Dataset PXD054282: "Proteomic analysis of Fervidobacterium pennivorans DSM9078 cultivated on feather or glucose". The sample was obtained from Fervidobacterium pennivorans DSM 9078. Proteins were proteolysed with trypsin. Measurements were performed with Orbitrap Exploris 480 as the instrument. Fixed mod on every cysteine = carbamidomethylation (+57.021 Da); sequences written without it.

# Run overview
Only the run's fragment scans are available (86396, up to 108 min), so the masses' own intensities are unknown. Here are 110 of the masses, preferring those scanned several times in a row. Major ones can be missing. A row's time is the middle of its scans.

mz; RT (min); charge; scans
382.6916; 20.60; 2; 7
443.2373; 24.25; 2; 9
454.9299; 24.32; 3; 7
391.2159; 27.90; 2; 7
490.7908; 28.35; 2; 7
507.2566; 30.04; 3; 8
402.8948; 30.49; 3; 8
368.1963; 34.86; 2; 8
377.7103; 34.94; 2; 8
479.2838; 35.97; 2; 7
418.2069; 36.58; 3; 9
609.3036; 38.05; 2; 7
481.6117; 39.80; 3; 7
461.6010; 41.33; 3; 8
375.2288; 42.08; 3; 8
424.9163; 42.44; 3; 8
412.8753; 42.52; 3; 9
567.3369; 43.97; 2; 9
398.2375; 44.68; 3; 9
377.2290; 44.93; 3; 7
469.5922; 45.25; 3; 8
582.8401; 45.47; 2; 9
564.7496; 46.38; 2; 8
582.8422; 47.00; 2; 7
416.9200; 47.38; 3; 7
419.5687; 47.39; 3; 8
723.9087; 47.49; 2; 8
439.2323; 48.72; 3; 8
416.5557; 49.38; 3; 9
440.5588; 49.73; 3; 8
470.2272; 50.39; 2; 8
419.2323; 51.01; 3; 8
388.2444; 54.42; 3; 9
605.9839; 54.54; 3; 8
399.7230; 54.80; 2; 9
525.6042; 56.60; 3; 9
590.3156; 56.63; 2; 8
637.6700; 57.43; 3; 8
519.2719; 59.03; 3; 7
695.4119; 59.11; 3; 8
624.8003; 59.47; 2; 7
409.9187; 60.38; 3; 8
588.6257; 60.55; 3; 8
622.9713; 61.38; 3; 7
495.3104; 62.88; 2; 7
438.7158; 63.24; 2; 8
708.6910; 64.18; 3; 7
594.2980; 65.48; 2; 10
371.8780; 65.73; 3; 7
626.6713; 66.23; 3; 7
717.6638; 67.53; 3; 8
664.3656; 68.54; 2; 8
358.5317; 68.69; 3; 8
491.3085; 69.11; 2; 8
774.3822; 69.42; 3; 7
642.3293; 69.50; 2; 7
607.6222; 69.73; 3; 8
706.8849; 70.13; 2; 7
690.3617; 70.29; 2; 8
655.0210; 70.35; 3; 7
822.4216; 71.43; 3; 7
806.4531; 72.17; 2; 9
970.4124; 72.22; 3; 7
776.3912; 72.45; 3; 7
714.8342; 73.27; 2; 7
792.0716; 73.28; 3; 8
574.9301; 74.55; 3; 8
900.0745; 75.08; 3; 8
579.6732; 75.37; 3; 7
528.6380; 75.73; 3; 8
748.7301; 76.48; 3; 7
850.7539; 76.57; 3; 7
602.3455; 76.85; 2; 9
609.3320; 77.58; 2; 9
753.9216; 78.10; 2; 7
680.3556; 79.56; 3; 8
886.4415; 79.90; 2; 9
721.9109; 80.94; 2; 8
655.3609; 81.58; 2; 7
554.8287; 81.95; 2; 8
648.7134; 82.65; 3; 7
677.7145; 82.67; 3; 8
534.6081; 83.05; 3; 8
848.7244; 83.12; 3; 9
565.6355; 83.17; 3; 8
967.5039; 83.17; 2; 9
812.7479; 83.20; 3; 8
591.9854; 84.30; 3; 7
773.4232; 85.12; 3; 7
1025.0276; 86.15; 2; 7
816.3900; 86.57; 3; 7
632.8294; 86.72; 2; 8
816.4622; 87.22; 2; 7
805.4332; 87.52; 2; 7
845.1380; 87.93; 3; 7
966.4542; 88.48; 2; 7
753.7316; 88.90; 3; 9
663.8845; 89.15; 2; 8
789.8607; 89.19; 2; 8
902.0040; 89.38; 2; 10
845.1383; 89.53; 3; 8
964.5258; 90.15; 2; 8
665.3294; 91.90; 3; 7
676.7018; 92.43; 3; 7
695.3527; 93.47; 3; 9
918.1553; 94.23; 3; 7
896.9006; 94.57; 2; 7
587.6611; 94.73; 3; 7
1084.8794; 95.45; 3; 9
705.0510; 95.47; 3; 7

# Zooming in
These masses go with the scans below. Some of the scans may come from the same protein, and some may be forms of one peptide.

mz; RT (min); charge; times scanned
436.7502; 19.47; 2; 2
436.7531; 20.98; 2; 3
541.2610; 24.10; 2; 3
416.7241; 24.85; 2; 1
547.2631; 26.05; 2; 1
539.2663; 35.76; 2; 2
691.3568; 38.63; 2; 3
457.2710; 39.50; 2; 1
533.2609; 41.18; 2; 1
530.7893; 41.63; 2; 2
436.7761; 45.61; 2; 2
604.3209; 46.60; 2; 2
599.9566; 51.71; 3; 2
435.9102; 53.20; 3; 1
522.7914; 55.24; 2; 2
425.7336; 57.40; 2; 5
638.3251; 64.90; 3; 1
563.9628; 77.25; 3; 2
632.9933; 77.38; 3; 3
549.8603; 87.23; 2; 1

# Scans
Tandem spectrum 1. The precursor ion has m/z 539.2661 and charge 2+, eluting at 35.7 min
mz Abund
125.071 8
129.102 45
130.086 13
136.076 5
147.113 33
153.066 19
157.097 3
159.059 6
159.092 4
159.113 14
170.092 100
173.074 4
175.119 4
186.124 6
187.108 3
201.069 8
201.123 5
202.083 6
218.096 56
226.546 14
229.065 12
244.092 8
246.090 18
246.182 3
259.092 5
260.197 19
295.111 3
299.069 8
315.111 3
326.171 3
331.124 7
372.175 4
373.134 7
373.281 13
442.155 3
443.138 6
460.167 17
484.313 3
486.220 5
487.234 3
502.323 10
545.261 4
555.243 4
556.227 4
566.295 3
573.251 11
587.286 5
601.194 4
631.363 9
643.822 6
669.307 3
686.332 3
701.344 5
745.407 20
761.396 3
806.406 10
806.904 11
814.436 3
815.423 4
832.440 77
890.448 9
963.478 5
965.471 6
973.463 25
Proposed peptide: NMSNEELLK (confident)
From: Large ribosomal subunit protein uL29 (rpmC, H9UD89)
Assignments:
- y1-H2O, 129.102
- y1-NH3, 130.086
- y1, 147.113
- a2, 218.096
- b2-NH3, 229.065
- b2, 246.090
- y2, 260.197
- b3-H2O, 315.111
- internal SNE, 331.124
- internal EEL, 372.175
- internal NEE, 373.134
- y3, 373.281
- internal SNEE, 460.167
- y4-H2O, 484.313
- internal NEEL, 486.220
- y4, 502.323
- y5, 631.363
- y6, 745.407
- y7-H2O, 814.436
- y7, 832.440
- y8, 963.478

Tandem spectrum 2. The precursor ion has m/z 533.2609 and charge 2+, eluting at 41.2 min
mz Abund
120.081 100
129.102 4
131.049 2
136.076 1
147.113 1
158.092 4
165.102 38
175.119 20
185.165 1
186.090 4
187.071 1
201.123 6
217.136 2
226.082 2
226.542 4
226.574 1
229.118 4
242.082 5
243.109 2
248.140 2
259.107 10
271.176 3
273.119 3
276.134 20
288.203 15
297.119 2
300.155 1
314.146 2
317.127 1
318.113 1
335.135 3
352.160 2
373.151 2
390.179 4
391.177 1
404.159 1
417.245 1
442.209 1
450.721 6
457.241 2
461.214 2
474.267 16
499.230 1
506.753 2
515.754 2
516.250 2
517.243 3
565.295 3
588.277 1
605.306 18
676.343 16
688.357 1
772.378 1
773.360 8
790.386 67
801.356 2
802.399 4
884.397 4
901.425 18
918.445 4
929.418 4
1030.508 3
Proposed peptide: FQNAMGELR (confident)
From: Large ribosomal subunit protein uL29 (rpmC, H9UD89)
Assignments:
- immonium F, 120.081
- y1-NH3, 158.092
- y1, 175.119
- internal GE, 187.071
- internal QN, 243.109
- a2, 248.140
- b2-NH3, 259.107
- y2-NH3, 271.176
- b2, 276.134
- y2, 288.203
- internal GEL, 300.155
- internal QNA, 314.146
- internal NAM, 317.127
- internal MGE, 318.113
- b3-NH3, 373.151
- b3, 390.179
- y3, 417.245
- y8-H2O²⁺, 450.721
- y4-NH3, 457.241
- b4, 461.214
- y4, 474.267
- y5-NH3, 588.277
- y5, 605.306
- y6, 676.343
- y7-H2O, 772.378
- y7-NH3, 773.360
- y7, 790.386
- y8-NH3, 901.425
- y8, 918.445

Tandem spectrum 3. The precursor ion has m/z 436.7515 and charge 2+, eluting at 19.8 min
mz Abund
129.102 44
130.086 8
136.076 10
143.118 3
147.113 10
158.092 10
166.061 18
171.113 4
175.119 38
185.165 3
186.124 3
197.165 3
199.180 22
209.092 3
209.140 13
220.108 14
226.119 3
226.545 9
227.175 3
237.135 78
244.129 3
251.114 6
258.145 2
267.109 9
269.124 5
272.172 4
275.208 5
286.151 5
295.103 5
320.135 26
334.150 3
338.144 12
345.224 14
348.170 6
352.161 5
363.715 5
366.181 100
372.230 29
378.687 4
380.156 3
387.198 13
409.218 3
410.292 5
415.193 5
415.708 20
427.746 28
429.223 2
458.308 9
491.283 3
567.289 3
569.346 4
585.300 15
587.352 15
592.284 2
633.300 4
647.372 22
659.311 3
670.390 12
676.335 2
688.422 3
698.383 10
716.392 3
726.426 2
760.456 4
Proposed peptide: ERELGIR (confident)
From: Large ribosomal subunit protein uL29 (rpmC, H9UD89)
Assignments:
- y1-NH3, 158.092
- y1, 175.119
- b2-NH3, 269.124
- b2, 286.151
- y3, 345.224
- y6-NH3²⁺, 363.715
- y6²⁺, 372.230
- a3, 387.198
- b3, 415.193
- precursor-H2O²⁺, 427.746
- y4, 458.308
- b5-H2O, 567.289
- y5-H2O, 569.346
- b5, 585.300
- y5, 587.352
- a6, 670.390
- b6, 698.383
- y6-NH3, 726.426

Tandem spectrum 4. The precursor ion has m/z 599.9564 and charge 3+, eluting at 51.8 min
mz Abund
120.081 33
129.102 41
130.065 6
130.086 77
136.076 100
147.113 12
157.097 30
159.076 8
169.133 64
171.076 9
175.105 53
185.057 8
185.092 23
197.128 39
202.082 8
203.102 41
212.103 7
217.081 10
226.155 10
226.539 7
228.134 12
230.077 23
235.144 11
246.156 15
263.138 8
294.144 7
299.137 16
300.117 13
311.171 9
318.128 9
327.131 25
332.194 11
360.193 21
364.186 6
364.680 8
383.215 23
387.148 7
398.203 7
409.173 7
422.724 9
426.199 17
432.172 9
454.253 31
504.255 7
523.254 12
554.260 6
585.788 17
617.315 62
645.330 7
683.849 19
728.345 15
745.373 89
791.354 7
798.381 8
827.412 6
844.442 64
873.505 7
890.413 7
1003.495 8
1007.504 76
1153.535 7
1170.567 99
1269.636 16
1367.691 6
Proposed peptide: TTDNPVYYVQYAHAR (confident)
From: Arginine--tRNA ligase (argS, H9UA12)
Assignments:
- immonium Y, 136.076
- internal PV-CO, 169.133
- a2, 175.105
- b2-H2O, 185.092
- internal PV, 197.128
- internal DN-CO, 202.082
- b2, 203.102
- internal NP, 212.103
- internal TD, 217.081
- internal VQ, 228.134
- internal DN, 230.077
- internal VY-CO, 235.144
- y2, 246.156
- internal VY, 263.138
- internal YY-CO, 299.137
- b3-H2O, 300.117
- internal NPV, 311.171
- b3, 318.128
- internal YY, 327.131
- internal PVY, 360.193
- y6-NH3²⁺, 364.680
- y3, 383.215
- y7²⁺, 422.724
- internal VYY, 426.199
- b4, 432.172
- y4, 454.253
- y8²⁺, 504.255
- internal PVYY, 523.254
- internal YYVQ, 554.260
- y9²⁺, 585.788
- y5, 617.315
- y11²⁺, 683.849
- y6-NH3, 728.345
- y6, 745.373
- b7, 791.354
- y13²⁺, 798.381
- y7-NH3, 827.412
- y7, 844.442
- y8, 1007.504
- y9-NH3, 1153.535
- y9, 1170.567
- y10, 1269.636

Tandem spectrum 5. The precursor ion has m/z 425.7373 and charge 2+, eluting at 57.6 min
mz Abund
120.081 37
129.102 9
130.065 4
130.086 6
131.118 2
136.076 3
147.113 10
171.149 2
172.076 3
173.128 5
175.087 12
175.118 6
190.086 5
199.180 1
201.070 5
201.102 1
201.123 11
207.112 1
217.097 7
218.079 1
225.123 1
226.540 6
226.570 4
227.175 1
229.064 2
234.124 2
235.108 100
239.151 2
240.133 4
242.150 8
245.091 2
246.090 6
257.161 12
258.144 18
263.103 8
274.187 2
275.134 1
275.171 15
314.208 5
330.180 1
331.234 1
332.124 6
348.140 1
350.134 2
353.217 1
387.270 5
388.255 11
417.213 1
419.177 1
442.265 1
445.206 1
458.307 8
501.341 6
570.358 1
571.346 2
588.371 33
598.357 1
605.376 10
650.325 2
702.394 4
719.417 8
Proposed peptide: DFSLIQK (confident)
From: Large ribosomal subunit protein uL29 (rpmC, H9UD89)
Assignments:
- immonium F, 120.081
- y1-H2O, 129.102
- y1-NH3, 130.086
- y1, 147.113
- internal SL-CO, 173.128
- internal LI-CO, 199.180
- internal SL, 201.123
- internal LI, 227.175
- a2, 235.108
- internal IQ, 242.150
- b2-H2O, 245.091
- y2-H2O, 257.161
- y2-NH3, 258.144
- b2, 263.103
- y2, 275.171
- internal SLI, 314.208
- b3-H2O, 332.124
- b3, 350.134
- y3, 388.255
- internal SLIQ, 442.265
- b4-H2O, 445.206
- y4, 501.341
- y5-H2O, 570.358
- y5-NH3, 571.346
- y5, 588.371
Looks chimeric with: MNFALVR/2 at m/z 425.73, with y1 175.118, b2 246.090, y2 274.187, y3 387.270, y4 458.307, y5 605.376, y6 719.417

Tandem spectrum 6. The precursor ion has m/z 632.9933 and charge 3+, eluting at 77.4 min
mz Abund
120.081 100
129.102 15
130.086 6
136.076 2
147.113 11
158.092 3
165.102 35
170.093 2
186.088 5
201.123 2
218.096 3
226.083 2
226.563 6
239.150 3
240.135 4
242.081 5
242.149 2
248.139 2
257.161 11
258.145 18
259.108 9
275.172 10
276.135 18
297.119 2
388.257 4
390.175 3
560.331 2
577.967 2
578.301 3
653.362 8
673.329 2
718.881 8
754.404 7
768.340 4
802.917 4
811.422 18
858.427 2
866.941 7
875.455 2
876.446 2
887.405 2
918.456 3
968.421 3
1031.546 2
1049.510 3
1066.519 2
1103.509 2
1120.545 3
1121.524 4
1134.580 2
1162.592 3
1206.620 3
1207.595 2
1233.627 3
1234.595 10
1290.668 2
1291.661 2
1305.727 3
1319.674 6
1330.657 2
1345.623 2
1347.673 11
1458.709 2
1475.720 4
Compared with scan 2, the neutral mass is about 831.45 Da heavier. The peaks in common include scan 2's b2 and b3. Moved by the same mass: that scan's y4 to 1305.727 (y11 here).
Proposed peptide: FQNAMGELRDFSLIQK (confident)
From: Large ribosomal subunit protein uL29 (rpmC, H9UD89)
Assignments:
- immonium F, 120.081
- y1-H2O, 129.102
- y1-NH3, 130.086
- y1, 147.113
- internal NA-CO, 158.092
- internal NA, 186.088
- internal SL, 201.123
- internal IQ, 242.149
- a2, 248.139
- y2-H2O, 257.161
- y2-NH3, 258.145
- b2-NH3, 259.108
- y2, 275.172
- b2, 276.135
- y3, 388.257
- b3, 390.175
- y9²⁺, 560.331
- y11²⁺, 653.362
- y12²⁺, 718.881
- y13²⁺, 754.404
- y14-NH3²⁺, 802.917
- y14²⁺, 811.422
- y15²⁺, 875.455
- y11, 1305.727

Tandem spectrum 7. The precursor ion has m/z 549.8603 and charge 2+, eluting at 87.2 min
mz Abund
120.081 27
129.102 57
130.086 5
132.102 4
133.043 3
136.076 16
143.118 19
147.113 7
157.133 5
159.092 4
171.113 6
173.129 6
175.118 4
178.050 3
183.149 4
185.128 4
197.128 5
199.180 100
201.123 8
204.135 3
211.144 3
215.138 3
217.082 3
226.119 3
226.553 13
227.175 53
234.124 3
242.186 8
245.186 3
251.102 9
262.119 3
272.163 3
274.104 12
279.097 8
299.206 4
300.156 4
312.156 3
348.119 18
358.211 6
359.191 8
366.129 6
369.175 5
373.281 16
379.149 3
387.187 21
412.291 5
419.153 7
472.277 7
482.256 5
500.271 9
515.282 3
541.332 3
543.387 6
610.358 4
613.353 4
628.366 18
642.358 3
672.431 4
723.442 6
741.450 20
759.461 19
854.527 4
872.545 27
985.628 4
Proposed peptide: IIISEGLKLL (confident)
From: Arginine--tRNA ligase (argS, H9UA12)
Assignments:
- y1, 132.102
- a2, 199.180
- b2, 227.175
- y2, 245.186
- internal SEG, 274.104
- internal GLK, 299.206
- internal EGL, 300.156
- y3, 373.281
- internal ISEG, 387.187
- internal GLKL, 412.291
- y5, 543.387
- b6, 613.353
- y6, 672.431
- y7-H2O, 741.450
- y7, 759.461
- b8, 854.527
- y8, 872.545
- y9, 985.628

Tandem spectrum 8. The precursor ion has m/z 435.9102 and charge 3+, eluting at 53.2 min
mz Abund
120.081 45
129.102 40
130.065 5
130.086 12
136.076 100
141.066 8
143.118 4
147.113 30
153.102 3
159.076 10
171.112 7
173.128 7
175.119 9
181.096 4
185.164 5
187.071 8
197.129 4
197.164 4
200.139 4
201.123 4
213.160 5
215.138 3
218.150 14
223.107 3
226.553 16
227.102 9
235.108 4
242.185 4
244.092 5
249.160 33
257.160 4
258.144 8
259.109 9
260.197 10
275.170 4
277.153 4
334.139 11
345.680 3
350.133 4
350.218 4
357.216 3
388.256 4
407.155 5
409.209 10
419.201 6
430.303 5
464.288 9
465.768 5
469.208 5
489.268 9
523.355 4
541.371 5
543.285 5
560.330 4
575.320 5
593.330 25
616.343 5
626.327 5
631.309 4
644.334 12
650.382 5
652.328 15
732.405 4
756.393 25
Relative to scan 5, the neutral mass is about 455.25 Da heavier. The peaks in common include scan 5's y1, y2 and y3.
Proposed peptide: GELRDFSLIQK (likely)
From: Large ribosomal subunit protein uL29 (rpmC, H9UD89), if the peptide is right
Assignments:
- immonium F, 120.081
- y1-H2O, 129.102
- y1-NH3, 130.086
- y1, 147.113
- a2, 159.076
- b2, 187.071
- y2-H2O, 257.160
- y2-NH3, 258.144
- y2, 275.170
- y3, 388.256
- y9²⁺, 560.330
- y10-NH3²⁺, 616.343

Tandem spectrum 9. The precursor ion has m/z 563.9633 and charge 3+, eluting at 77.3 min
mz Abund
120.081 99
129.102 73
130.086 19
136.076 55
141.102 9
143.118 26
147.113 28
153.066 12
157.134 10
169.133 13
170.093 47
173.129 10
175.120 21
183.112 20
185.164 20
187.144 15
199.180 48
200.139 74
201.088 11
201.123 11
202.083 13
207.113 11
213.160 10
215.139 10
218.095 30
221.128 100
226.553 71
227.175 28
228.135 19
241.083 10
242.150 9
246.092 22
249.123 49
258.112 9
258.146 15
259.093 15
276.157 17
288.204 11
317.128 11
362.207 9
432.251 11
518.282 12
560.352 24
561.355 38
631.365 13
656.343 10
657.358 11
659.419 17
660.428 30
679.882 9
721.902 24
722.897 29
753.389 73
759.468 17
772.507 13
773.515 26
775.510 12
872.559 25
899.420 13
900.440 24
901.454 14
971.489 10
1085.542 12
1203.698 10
Relative to scan 1, this peptide measures about 612.35 Da heavier. Shared peaks include that scan's b2 and y1. Shifted by that mass: scan 1's y2 to 872.559 (y7 here).
Proposed peptide: NMSNEELLKLLEEK (probable)
From: Large ribosomal subunit protein uL29 (rpmC, H9UD89)
Assignments:
- y1-H2O, 129.102
- y1-NH3, 130.086
- y1, 147.113
- a2, 218.095
- b2, 246.092
- y2-H2O, 258.146
- y2, 276.157
- y4, 518.282
- y5, 631.365
- y12²⁺, 722.897
- y6, 759.468
- y7, 872.559

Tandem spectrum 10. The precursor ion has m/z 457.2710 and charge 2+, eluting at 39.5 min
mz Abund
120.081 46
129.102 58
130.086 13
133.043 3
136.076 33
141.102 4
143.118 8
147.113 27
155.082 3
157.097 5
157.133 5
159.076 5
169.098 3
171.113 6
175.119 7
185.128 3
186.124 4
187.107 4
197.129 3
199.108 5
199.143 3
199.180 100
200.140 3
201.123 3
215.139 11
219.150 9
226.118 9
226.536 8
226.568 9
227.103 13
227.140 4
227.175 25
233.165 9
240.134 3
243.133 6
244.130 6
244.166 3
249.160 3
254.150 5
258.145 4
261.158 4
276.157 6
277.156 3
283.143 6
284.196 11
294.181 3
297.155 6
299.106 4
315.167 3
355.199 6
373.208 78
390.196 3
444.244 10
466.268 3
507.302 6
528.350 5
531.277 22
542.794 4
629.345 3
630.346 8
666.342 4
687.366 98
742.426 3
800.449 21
Proposed peptide: LLGVSAPEK (confident)
From: Arginine--tRNA ligase (argS, H9UA12)
Assignments:
- y1-H2O, 129.102
- y1-NH3, 130.086
- internal AP-CO, 141.102
- internal LG-CO, 143.118
- y1, 147.113
- internal GV, 157.097
- internal SA, 159.076
- internal AP, 169.098
- internal LG, 171.113
- internal VS, 187.107
- internal PE-CO, 199.108
- a2, 199.180
- internal GVS-H2O, 226.118
- internal PE, 227.103
- b2, 227.175
- internal GVS, 244.130
- y2-H2O, 258.145
- y2, 276.157
- b3, 284.196
- internal GVSA, 315.167
- y3-H2O, 355.199
- y3, 373.208
- y4, 444.244
- y5, 531.277
- y6, 630.346
- y7, 687.366
- y8, 800.449

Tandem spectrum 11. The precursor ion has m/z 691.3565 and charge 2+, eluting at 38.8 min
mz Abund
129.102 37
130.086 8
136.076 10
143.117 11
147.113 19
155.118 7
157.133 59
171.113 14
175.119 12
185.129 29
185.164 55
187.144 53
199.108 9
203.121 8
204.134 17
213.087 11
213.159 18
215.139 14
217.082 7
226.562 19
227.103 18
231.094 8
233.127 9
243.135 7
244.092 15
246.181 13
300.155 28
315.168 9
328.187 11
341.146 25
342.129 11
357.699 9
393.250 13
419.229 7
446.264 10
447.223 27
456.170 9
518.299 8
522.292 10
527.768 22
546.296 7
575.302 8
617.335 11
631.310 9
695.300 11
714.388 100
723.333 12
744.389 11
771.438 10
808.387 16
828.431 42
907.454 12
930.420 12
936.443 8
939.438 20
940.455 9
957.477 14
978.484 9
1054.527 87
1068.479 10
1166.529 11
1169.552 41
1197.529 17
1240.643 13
Proposed peptide: IVDPENPGLSNAR (confident)
From: Arginine--tRNA ligase (argS, H9UA12)
Assignments:
- y1, 175.119
- a2, 185.164
- b2, 213.159
- internal LSN, 315.168
- b3, 328.187
- internal PEN, 341.146
- internal DPE, 342.129
- y7²⁺, 357.699
- internal DPEN, 456.170
- y10²⁺, 527.768
- y6, 617.335
- y7, 714.388
- y8, 828.431
- y9-NH3, 940.455
- y9, 957.477
- y10, 1054.527
- y11, 1169.552
Looks chimeric with: ALEESNYELEGK/2 at m/z 691.33, with y1 147.113, b2 185.129, y2 204.134, y4 446.264, y5 575.302, y8 939.438, y9 1068.479, y10 1197.529

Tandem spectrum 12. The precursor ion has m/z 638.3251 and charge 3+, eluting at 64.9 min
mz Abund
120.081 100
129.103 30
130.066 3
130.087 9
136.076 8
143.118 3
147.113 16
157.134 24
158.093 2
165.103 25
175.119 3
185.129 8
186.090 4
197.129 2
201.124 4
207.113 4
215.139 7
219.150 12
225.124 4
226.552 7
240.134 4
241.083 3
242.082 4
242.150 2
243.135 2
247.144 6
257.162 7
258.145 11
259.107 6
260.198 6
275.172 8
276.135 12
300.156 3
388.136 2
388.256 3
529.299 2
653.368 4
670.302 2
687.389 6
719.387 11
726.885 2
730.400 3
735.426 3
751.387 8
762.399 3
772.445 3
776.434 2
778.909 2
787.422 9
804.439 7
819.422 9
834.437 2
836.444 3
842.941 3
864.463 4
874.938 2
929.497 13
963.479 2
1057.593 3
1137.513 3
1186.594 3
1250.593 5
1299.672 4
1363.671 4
Relative to scan 6, the neutral mass is about 16.00 Da heavier. Recurring here: scan 6's b2, y1, y2, y3 and y11²⁺. Shifted by that mass, divided by the ion's charge: that scan's y12²⁺ to 726.885, y13²⁺ to 762.399, y14²⁺ to 819.422.
Proposed peptide: FQNAM[+15.9949]GELRDFSLIQK (confident)
From: Large ribosomal subunit protein uL29 (rpmC, H9UD89)
Assignments:
- immonium F, 120.081
- y1-H2O, 129.103
- y1-NH3, 130.087
- y1, 147.113
- y2-H2O, 257.162
- y2-NH3, 258.145
- b2-NH3, 259.107
- y2, 275.172
- b2, 276.135
- internal GEL, 300.156
- y3, 388.256
- y11²⁺, 653.368
- y12²⁺, 726.885
- y13-CH4SO²⁺, 730.400
- y13²⁺, 762.399
- y14-CH4SO²⁺, 787.422
- y14²⁺, 819.422
- b15-H2O²⁺, 874.938

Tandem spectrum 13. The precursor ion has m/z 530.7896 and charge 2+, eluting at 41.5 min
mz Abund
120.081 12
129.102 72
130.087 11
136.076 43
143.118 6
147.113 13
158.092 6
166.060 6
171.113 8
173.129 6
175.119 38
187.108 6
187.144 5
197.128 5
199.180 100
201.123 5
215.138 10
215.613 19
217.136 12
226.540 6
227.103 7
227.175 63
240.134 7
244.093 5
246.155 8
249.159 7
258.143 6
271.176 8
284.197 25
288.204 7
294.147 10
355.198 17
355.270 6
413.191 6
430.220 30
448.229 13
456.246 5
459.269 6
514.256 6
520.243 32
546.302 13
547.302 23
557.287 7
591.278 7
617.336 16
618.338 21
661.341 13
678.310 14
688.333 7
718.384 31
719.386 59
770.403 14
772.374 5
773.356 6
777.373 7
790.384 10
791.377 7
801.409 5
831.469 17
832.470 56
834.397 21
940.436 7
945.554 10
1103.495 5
Compared with scan 10, the neutral mass is about 147.04 Da heavier. Recurring here: scan 10's b2 and b3. Moved by the same mass: that scan's y1 to 294.147 (y2 here), y3 to 520.243 (y4 here), y4 to 591.278 (y5 here), y5 to 678.310 (y6 here), y6 to 777.373 (y7 here).
Proposed peptide: LLGVSAPEKM[+15.9949] (confident)
From: Arginine--tRNA ligase (argS, H9UA12)
Assignments:
- a2, 199.180
- b2, 227.175
- internal VSA-H2O, 240.134
- internal VSA, 258.143
- b3, 284.197
- y2, 294.147
- internal PEK, 355.198
- y4-CH4SO, 456.246
- y4, 520.243
- y5, 591.278
- y6, 678.310
- y8-CH4SO, 770.403
- y7, 777.373
- y8, 834.397
Looks chimeric with: ILITASGGAVR/2 at m/z 529.32, with y1 175.119, y5 459.269, y7 617.336, y8 718.384, y9 831.469

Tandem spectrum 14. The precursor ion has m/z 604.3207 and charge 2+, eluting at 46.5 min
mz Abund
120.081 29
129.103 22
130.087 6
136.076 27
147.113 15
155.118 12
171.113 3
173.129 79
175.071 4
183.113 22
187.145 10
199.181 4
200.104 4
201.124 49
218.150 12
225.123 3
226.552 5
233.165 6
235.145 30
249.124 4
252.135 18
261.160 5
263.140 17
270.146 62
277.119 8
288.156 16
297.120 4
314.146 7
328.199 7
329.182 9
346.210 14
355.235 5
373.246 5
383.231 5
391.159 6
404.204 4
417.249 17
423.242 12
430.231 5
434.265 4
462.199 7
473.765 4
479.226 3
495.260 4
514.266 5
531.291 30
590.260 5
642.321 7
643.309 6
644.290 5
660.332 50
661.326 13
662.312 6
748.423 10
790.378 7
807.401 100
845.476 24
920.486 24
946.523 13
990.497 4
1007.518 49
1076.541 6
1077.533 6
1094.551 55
Proposed peptide: ISSLFENAQAK (confident)
From: Arginine--tRNA ligase (argS, H9UA12)
Assignments:
- immonium F, 120.081
- y1-H2O, 129.103
- y1-NH3, 130.087
- y1, 147.113
- a2, 173.129
- internal SS, 175.071
- b2-H2O, 183.113
- internal AQ, 200.104
- b2, 201.124
- y2, 218.150
- internal LF-CO, 233.165
- internal FE-CO, 249.124
- internal LF, 261.160
- b3-H2O, 270.146
- internal FE, 277.119
- b3, 288.156
- internal NAQ, 314.146
- y3-H2O, 328.199
- y3-NH3, 329.182
- y3, 346.210
- b4-H2O, 383.231
- internal FEN, 391.159
- y7²⁺, 404.204
- y4, 417.249
- internal FENA, 462.199
- y9-H2O²⁺, 495.260
- y5-NH3, 514.266
- y5, 531.291
- y6-H2O, 642.321
- y6-NH3, 643.309
- y6, 660.332
- y7-NH3, 790.378
- y7, 807.401
- y8, 920.486
- b9, 990.497
- y9, 1007.518
- y10-H2O, 1076.541
- y10-NH3, 1077.533
- y10, 1094.551

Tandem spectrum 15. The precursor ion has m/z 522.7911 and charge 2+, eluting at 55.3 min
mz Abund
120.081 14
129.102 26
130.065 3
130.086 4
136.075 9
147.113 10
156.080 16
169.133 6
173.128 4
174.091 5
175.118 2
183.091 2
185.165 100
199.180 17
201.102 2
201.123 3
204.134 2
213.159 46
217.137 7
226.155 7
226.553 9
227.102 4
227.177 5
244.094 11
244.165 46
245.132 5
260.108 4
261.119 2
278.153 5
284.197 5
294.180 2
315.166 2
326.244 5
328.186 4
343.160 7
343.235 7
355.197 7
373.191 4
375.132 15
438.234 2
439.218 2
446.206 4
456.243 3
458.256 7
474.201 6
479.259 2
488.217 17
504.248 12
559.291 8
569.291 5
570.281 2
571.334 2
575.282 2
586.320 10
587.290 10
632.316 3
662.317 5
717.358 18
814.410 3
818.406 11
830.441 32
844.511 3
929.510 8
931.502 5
Relative to scan 13, this peptide measures about 16.00 Da lighter. Recurring here: that scan's b2 and b3. Moved by the same mass: scan 13's y2 to 278.153, y4 to 504.248, y5 to 575.282, y6 to 662.317, y8 to 818.406.
Proposed peptide: LLGVSAPEKM (probable)
From: Arginine--tRNA ligase (argS, H9UA12)
Assignments:
- a2, 199.180
- b2, 227.177
- y2, 278.153
- b3, 284.197
- y4, 504.248
- y5, 575.282
- y6, 662.317
- y8, 818.406

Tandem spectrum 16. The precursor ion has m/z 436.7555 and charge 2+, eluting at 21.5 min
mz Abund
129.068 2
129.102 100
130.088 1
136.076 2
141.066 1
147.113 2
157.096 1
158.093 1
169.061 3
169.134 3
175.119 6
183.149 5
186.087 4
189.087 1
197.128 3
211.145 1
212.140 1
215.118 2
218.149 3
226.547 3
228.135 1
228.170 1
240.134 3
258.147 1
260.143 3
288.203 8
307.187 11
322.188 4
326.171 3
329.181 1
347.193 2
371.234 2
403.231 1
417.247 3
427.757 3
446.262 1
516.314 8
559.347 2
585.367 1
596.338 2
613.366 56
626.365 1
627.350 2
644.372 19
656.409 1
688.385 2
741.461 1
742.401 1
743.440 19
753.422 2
Proposed peptide: MKPVEIR (probable); or MKPIEVR (unlikely)
More than one sequence is compatible with the scan.
From: Large ribosomal subunit protein uL29 (rpmC, H9UD89)
Assignments (best match):
- y1-NH3, 158.093
- y1, 175.119
- b2, 260.143
- y2, 288.203
- y5²⁺, 307.187
- internal PVE, 326.171
- y6²⁺, 371.234
- y3, 417.247
- y4, 516.314
- y5-NH3, 596.338
- y5, 613.366
- y6, 741.461

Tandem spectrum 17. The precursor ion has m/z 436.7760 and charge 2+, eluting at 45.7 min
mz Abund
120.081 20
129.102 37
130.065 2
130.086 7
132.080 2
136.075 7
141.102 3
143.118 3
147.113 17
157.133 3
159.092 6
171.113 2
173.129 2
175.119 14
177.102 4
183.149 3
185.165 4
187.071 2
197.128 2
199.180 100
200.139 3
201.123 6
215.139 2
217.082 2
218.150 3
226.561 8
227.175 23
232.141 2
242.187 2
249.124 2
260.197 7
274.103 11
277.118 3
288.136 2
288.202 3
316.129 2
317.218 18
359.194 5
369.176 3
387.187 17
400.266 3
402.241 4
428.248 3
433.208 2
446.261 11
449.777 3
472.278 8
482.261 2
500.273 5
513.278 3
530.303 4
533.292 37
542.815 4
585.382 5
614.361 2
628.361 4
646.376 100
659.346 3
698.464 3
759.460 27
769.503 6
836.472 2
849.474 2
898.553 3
Against scan 7, this peptide measures about 226.17 Da lighter. The peaks in common include scan 7's b2. Moved by the same mass: scan 7's y3 to 147.113 (y1 here), y5 to 317.218 (y3 here), y6 to 446.261 (y4 here), y7 to 533.292 (y5 here), y8 to 646.376 (y6 here).
Proposed peptide: IIISEGLK (confident)
From: Arginine--tRNA ligase (argS, H9UA12)
Assignments:
- y1-H2O, 129.102
- y1-NH3, 130.086
- internal GL-CO, 143.118
- y1, 147.113
- internal GL, 171.113
- internal IS-CO, 173.129
- internal EG, 187.071
- a2, 199.180
- internal IS, 201.123
- internal SE, 217.082
- b2, 227.175
- y2-H2O, 242.187
- y2, 260.197
- internal SEG, 274.103
- y3, 317.218
- internal ISEG, 387.187
- y4-H2O, 428.248
- y4, 446.261
- y5, 533.292
- y6-H2O, 628.361
- y6, 646.376
- y7, 759.460
Looks chimeric with: LLWEALGKPKR/3 at m/z 437.60, with y1 175.119, y3 400.266, y5 585.382, y6 698.464, y7 769.503

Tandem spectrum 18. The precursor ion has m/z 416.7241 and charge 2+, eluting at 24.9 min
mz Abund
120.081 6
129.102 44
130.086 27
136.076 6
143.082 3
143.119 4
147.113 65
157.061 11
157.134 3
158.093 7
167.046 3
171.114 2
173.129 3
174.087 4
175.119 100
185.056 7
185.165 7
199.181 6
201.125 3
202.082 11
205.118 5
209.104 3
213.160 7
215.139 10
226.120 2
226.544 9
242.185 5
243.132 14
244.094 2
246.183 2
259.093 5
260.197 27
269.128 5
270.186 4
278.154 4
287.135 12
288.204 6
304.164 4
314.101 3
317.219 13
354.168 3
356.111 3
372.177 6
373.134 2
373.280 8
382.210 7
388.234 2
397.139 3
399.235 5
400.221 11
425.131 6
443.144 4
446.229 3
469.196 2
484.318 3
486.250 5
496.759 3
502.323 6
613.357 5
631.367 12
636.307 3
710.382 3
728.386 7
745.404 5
Relative to scan 1, the neutral mass is about 245.08 Da lighter. Shared peaks include that scan's y1, y2, y3, y4, y5 and y6.
Proposed peptide: SNEELLK (confident)
From: Large ribosomal subunit protein uL29 (rpmC, H9UD89)
Assignments:
- y1-H2O, 129.102
- y1-NH3, 130.086
- y1, 147.113
- a2, 174.087
- b2-NH3, 185.056
- b2, 202.082
- y2-H2O, 242.185
- y2, 260.197
- b3-NH3, 314.101
- internal EEL-H2O, 354.168
- internal EEL, 372.177
- internal NEE, 373.134
- y3, 373.280
- b4-NH3, 443.144
- y4-H2O, 484.318
- y4, 502.323
- y5-H2O, 613.357
- y5, 631.367
- y6-NH3, 728.386
- y6, 745.404

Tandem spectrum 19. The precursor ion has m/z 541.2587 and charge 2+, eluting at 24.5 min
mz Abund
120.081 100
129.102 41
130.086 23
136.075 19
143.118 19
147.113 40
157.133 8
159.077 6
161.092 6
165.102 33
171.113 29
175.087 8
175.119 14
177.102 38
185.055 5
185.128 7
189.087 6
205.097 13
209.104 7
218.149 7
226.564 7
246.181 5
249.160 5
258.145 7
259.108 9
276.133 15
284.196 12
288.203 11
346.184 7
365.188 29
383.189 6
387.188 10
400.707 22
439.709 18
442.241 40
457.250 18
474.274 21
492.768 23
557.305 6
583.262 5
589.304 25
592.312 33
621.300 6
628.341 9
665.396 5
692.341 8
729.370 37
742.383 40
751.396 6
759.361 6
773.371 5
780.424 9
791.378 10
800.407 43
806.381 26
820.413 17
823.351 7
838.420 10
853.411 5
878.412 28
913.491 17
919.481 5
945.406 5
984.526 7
Compared with scan 2, this peptide measures about 16.00 Da heavier. Recurring here: scan 2's b2, y1 and y2. Moved by the same mass: that scan's y5 to 621.300, y6 to 692.341, y7 to 806.381.
Proposed peptide: FQNAM[+15.9949]GELR (confident)
From: Large ribosomal subunit protein uL29 (rpmC, H9UD89)
Assignments:
- immonium F, 120.081
- y1, 175.119
- b2-NH3, 259.108
- b2, 276.133
- y2, 288.203
- y5-CH4SO, 557.305
- y5, 621.300
- y6-CH4SO, 628.341
- y6, 692.341
- y7-CH4SO, 742.383
- y7, 806.381

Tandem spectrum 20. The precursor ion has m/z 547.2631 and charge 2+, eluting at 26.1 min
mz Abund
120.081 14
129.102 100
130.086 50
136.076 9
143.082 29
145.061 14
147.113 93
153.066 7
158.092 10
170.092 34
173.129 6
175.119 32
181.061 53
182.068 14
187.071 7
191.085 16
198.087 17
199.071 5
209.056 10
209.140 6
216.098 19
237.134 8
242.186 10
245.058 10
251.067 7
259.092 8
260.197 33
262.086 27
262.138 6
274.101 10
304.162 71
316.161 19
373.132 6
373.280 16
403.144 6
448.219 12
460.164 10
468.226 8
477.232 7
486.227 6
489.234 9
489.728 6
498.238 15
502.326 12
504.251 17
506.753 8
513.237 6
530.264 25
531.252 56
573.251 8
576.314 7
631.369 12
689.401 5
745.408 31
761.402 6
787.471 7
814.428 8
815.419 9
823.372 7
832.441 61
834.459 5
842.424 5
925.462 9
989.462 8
Relative to scan 1, the neutral mass is about 15.99 Da heavier. Shared peaks include scan 1's y1, y2, y3, y4, y5, y6 and y7. Shifted by that mass: scan 1's b2 to 262.086.
Proposed peptide: NM[+15.9949]SNEELLK (confident)
From: Large ribosomal subunit protein uL29 (rpmC, H9UD89)
Assignments:
- y1-H2O, 129.102
- y1-NH3, 130.086
- y1, 147.113
- b2-CH4SO, 198.087
- y2-H2O, 242.186
- b2-NH3, 245.058
- y2, 260.197
- b2, 262.086
- y3, 373.280
- internal SNEE, 460.164
- y4, 502.326
- y5, 631.369
- y6, 745.408
- y7-H2O, 814.428
- y7-NH3, 815.419
- y7, 832.441

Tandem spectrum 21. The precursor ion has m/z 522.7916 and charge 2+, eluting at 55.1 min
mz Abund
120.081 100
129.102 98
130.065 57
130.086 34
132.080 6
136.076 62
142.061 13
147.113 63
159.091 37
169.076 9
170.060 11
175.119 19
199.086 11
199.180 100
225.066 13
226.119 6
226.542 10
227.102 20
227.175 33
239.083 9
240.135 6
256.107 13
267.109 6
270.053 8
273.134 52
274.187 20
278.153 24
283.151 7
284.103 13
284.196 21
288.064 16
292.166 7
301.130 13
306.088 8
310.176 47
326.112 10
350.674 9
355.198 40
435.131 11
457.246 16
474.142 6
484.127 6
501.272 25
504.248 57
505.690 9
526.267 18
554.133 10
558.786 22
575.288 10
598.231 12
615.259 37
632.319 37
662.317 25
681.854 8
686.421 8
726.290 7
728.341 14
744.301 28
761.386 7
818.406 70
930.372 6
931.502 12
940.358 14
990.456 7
The same precursor as scan 15 and at about the same time. Recurring here: that scan's b2, b3, y2, y4, y5, y6 and y8.
Proposed peptide: LLGVSAPEKM (confident)
From: Arginine--tRNA ligase (argS, H9UA12)
Assignments:
- a2, 199.180
- b2, 227.175
- y2, 278.153
- b3, 284.196
- internal PEK, 355.198
- y9-H2O²⁺, 457.246
- y4, 504.248
- y5, 575.288
- y6, 662.317
- y7, 761.386
- y8, 818.406

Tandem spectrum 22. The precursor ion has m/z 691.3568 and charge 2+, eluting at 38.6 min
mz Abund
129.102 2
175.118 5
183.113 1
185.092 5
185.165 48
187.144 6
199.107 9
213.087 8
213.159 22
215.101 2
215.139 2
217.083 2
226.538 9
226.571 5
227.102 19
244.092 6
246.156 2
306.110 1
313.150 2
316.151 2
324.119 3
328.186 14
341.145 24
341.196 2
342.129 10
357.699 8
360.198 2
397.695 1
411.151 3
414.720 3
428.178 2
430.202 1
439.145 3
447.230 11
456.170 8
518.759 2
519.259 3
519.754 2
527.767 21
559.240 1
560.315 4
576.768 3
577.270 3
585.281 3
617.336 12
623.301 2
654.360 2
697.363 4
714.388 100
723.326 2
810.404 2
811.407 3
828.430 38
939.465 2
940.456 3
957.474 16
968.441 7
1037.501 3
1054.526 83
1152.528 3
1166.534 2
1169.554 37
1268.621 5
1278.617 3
Same precursor as scan 11 and at about the same time. Shared peaks include scan 11's y6, y7, y7²⁺, y8, y9, y10, y10²⁺ and y11.
Proposed peptide: IVDPENPGLSNAR (confident)
From: Arginine--tRNA ligase (argS, H9UA12)
Assignments:
- y1, 175.118
- internal DP-CO, 185.092
- a2, 185.165
- internal PE-CO, 199.107
- internal DP, 213.087
- b2, 213.159
- internal VD, 215.101
- internal PE, 227.102
- internal EN, 244.092
- y2, 246.156
- internal DPE-H2O, 324.119
- b3, 328.186
- internal PEN, 341.145
- internal DPE, 342.129
- y7²⁺, 357.699
- y3, 360.198
- y8²⁺, 414.720
- y4-NH3, 430.202
- y4, 447.230
- internal DPEN, 456.170
- y10-H2O²⁺, 518.759
- y10-NH3²⁺, 519.259
- y10²⁺, 527.767
- y5, 560.315
- y11-NH3²⁺, 576.768
- y11-NH3²⁺ iso1, 577.270
- y11²⁺, 585.281
- y6, 617.336
- y7-NH3, 697.363
- y7, 714.388
- y8-NH3, 811.407
- y8, 828.430
- y9-H2O, 939.465
- y9-NH3, 940.456
- y9, 957.474
- y10-NH3, 1037.501
- y10, 1054.526
- y11-NH3, 1152.528
- y11, 1169.554
- y12, 1268.621

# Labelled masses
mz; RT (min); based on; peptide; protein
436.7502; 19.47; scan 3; ERELGIR; rpmC
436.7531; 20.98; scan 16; MKPVEIR; rpmC
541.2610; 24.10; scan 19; FQNAM[+15.9949]GELR; rpmC
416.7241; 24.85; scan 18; SNEELLK; rpmC
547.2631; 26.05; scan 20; NM[+15.9949]SNEELLK; rpmC
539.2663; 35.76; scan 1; NMSNEELLK; rpmC
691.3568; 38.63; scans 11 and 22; IVDPENPGLSNAR; argS
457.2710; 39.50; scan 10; LLGVSAPEK; argS
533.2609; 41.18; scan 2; FQNAMGELR; rpmC
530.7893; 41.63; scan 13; LLGVSAPEKM[+15.9949]; argS
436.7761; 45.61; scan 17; IIISEGLK; argS
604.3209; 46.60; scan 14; ISSLFENAQAK; argS
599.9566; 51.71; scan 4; TTDNPVYYVQYAHAR; argS
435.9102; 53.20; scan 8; GELRDFSLIQK (uncertain); rpmC, if the peptide is right
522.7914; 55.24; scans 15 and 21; LLGVSAPEKM; argS
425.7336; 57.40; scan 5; DFSLIQK; rpmC
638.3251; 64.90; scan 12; FQNAM[+15.9949]GELRDFSLIQK; rpmC
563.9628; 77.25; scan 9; NMSNEELLKLLEEK; rpmC
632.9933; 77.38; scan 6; FQNAMGELRDFSLIQK; rpmC
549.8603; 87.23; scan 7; IIISEGLKLL; argS

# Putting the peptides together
- Scans 1, 2, 3, 5, 6, 9, 12, 16, 18, 19 and 20: 8 peptides of Large ribosomal subunit protein uL29 (rpmC, H9UD89). These scans cover residues 1-21, 30-45 and 59-65 of its 66 residues. Scan 8 may belong here too.
- Scans 4, 7, 10, 11, 13, 14, 15, 17, 21 and 22: 7 peptides of Arginine--tRNA ligase (argS, H9UA12). These scans cover residues 415-440, 504-516 and 525-542 of its 542 residues.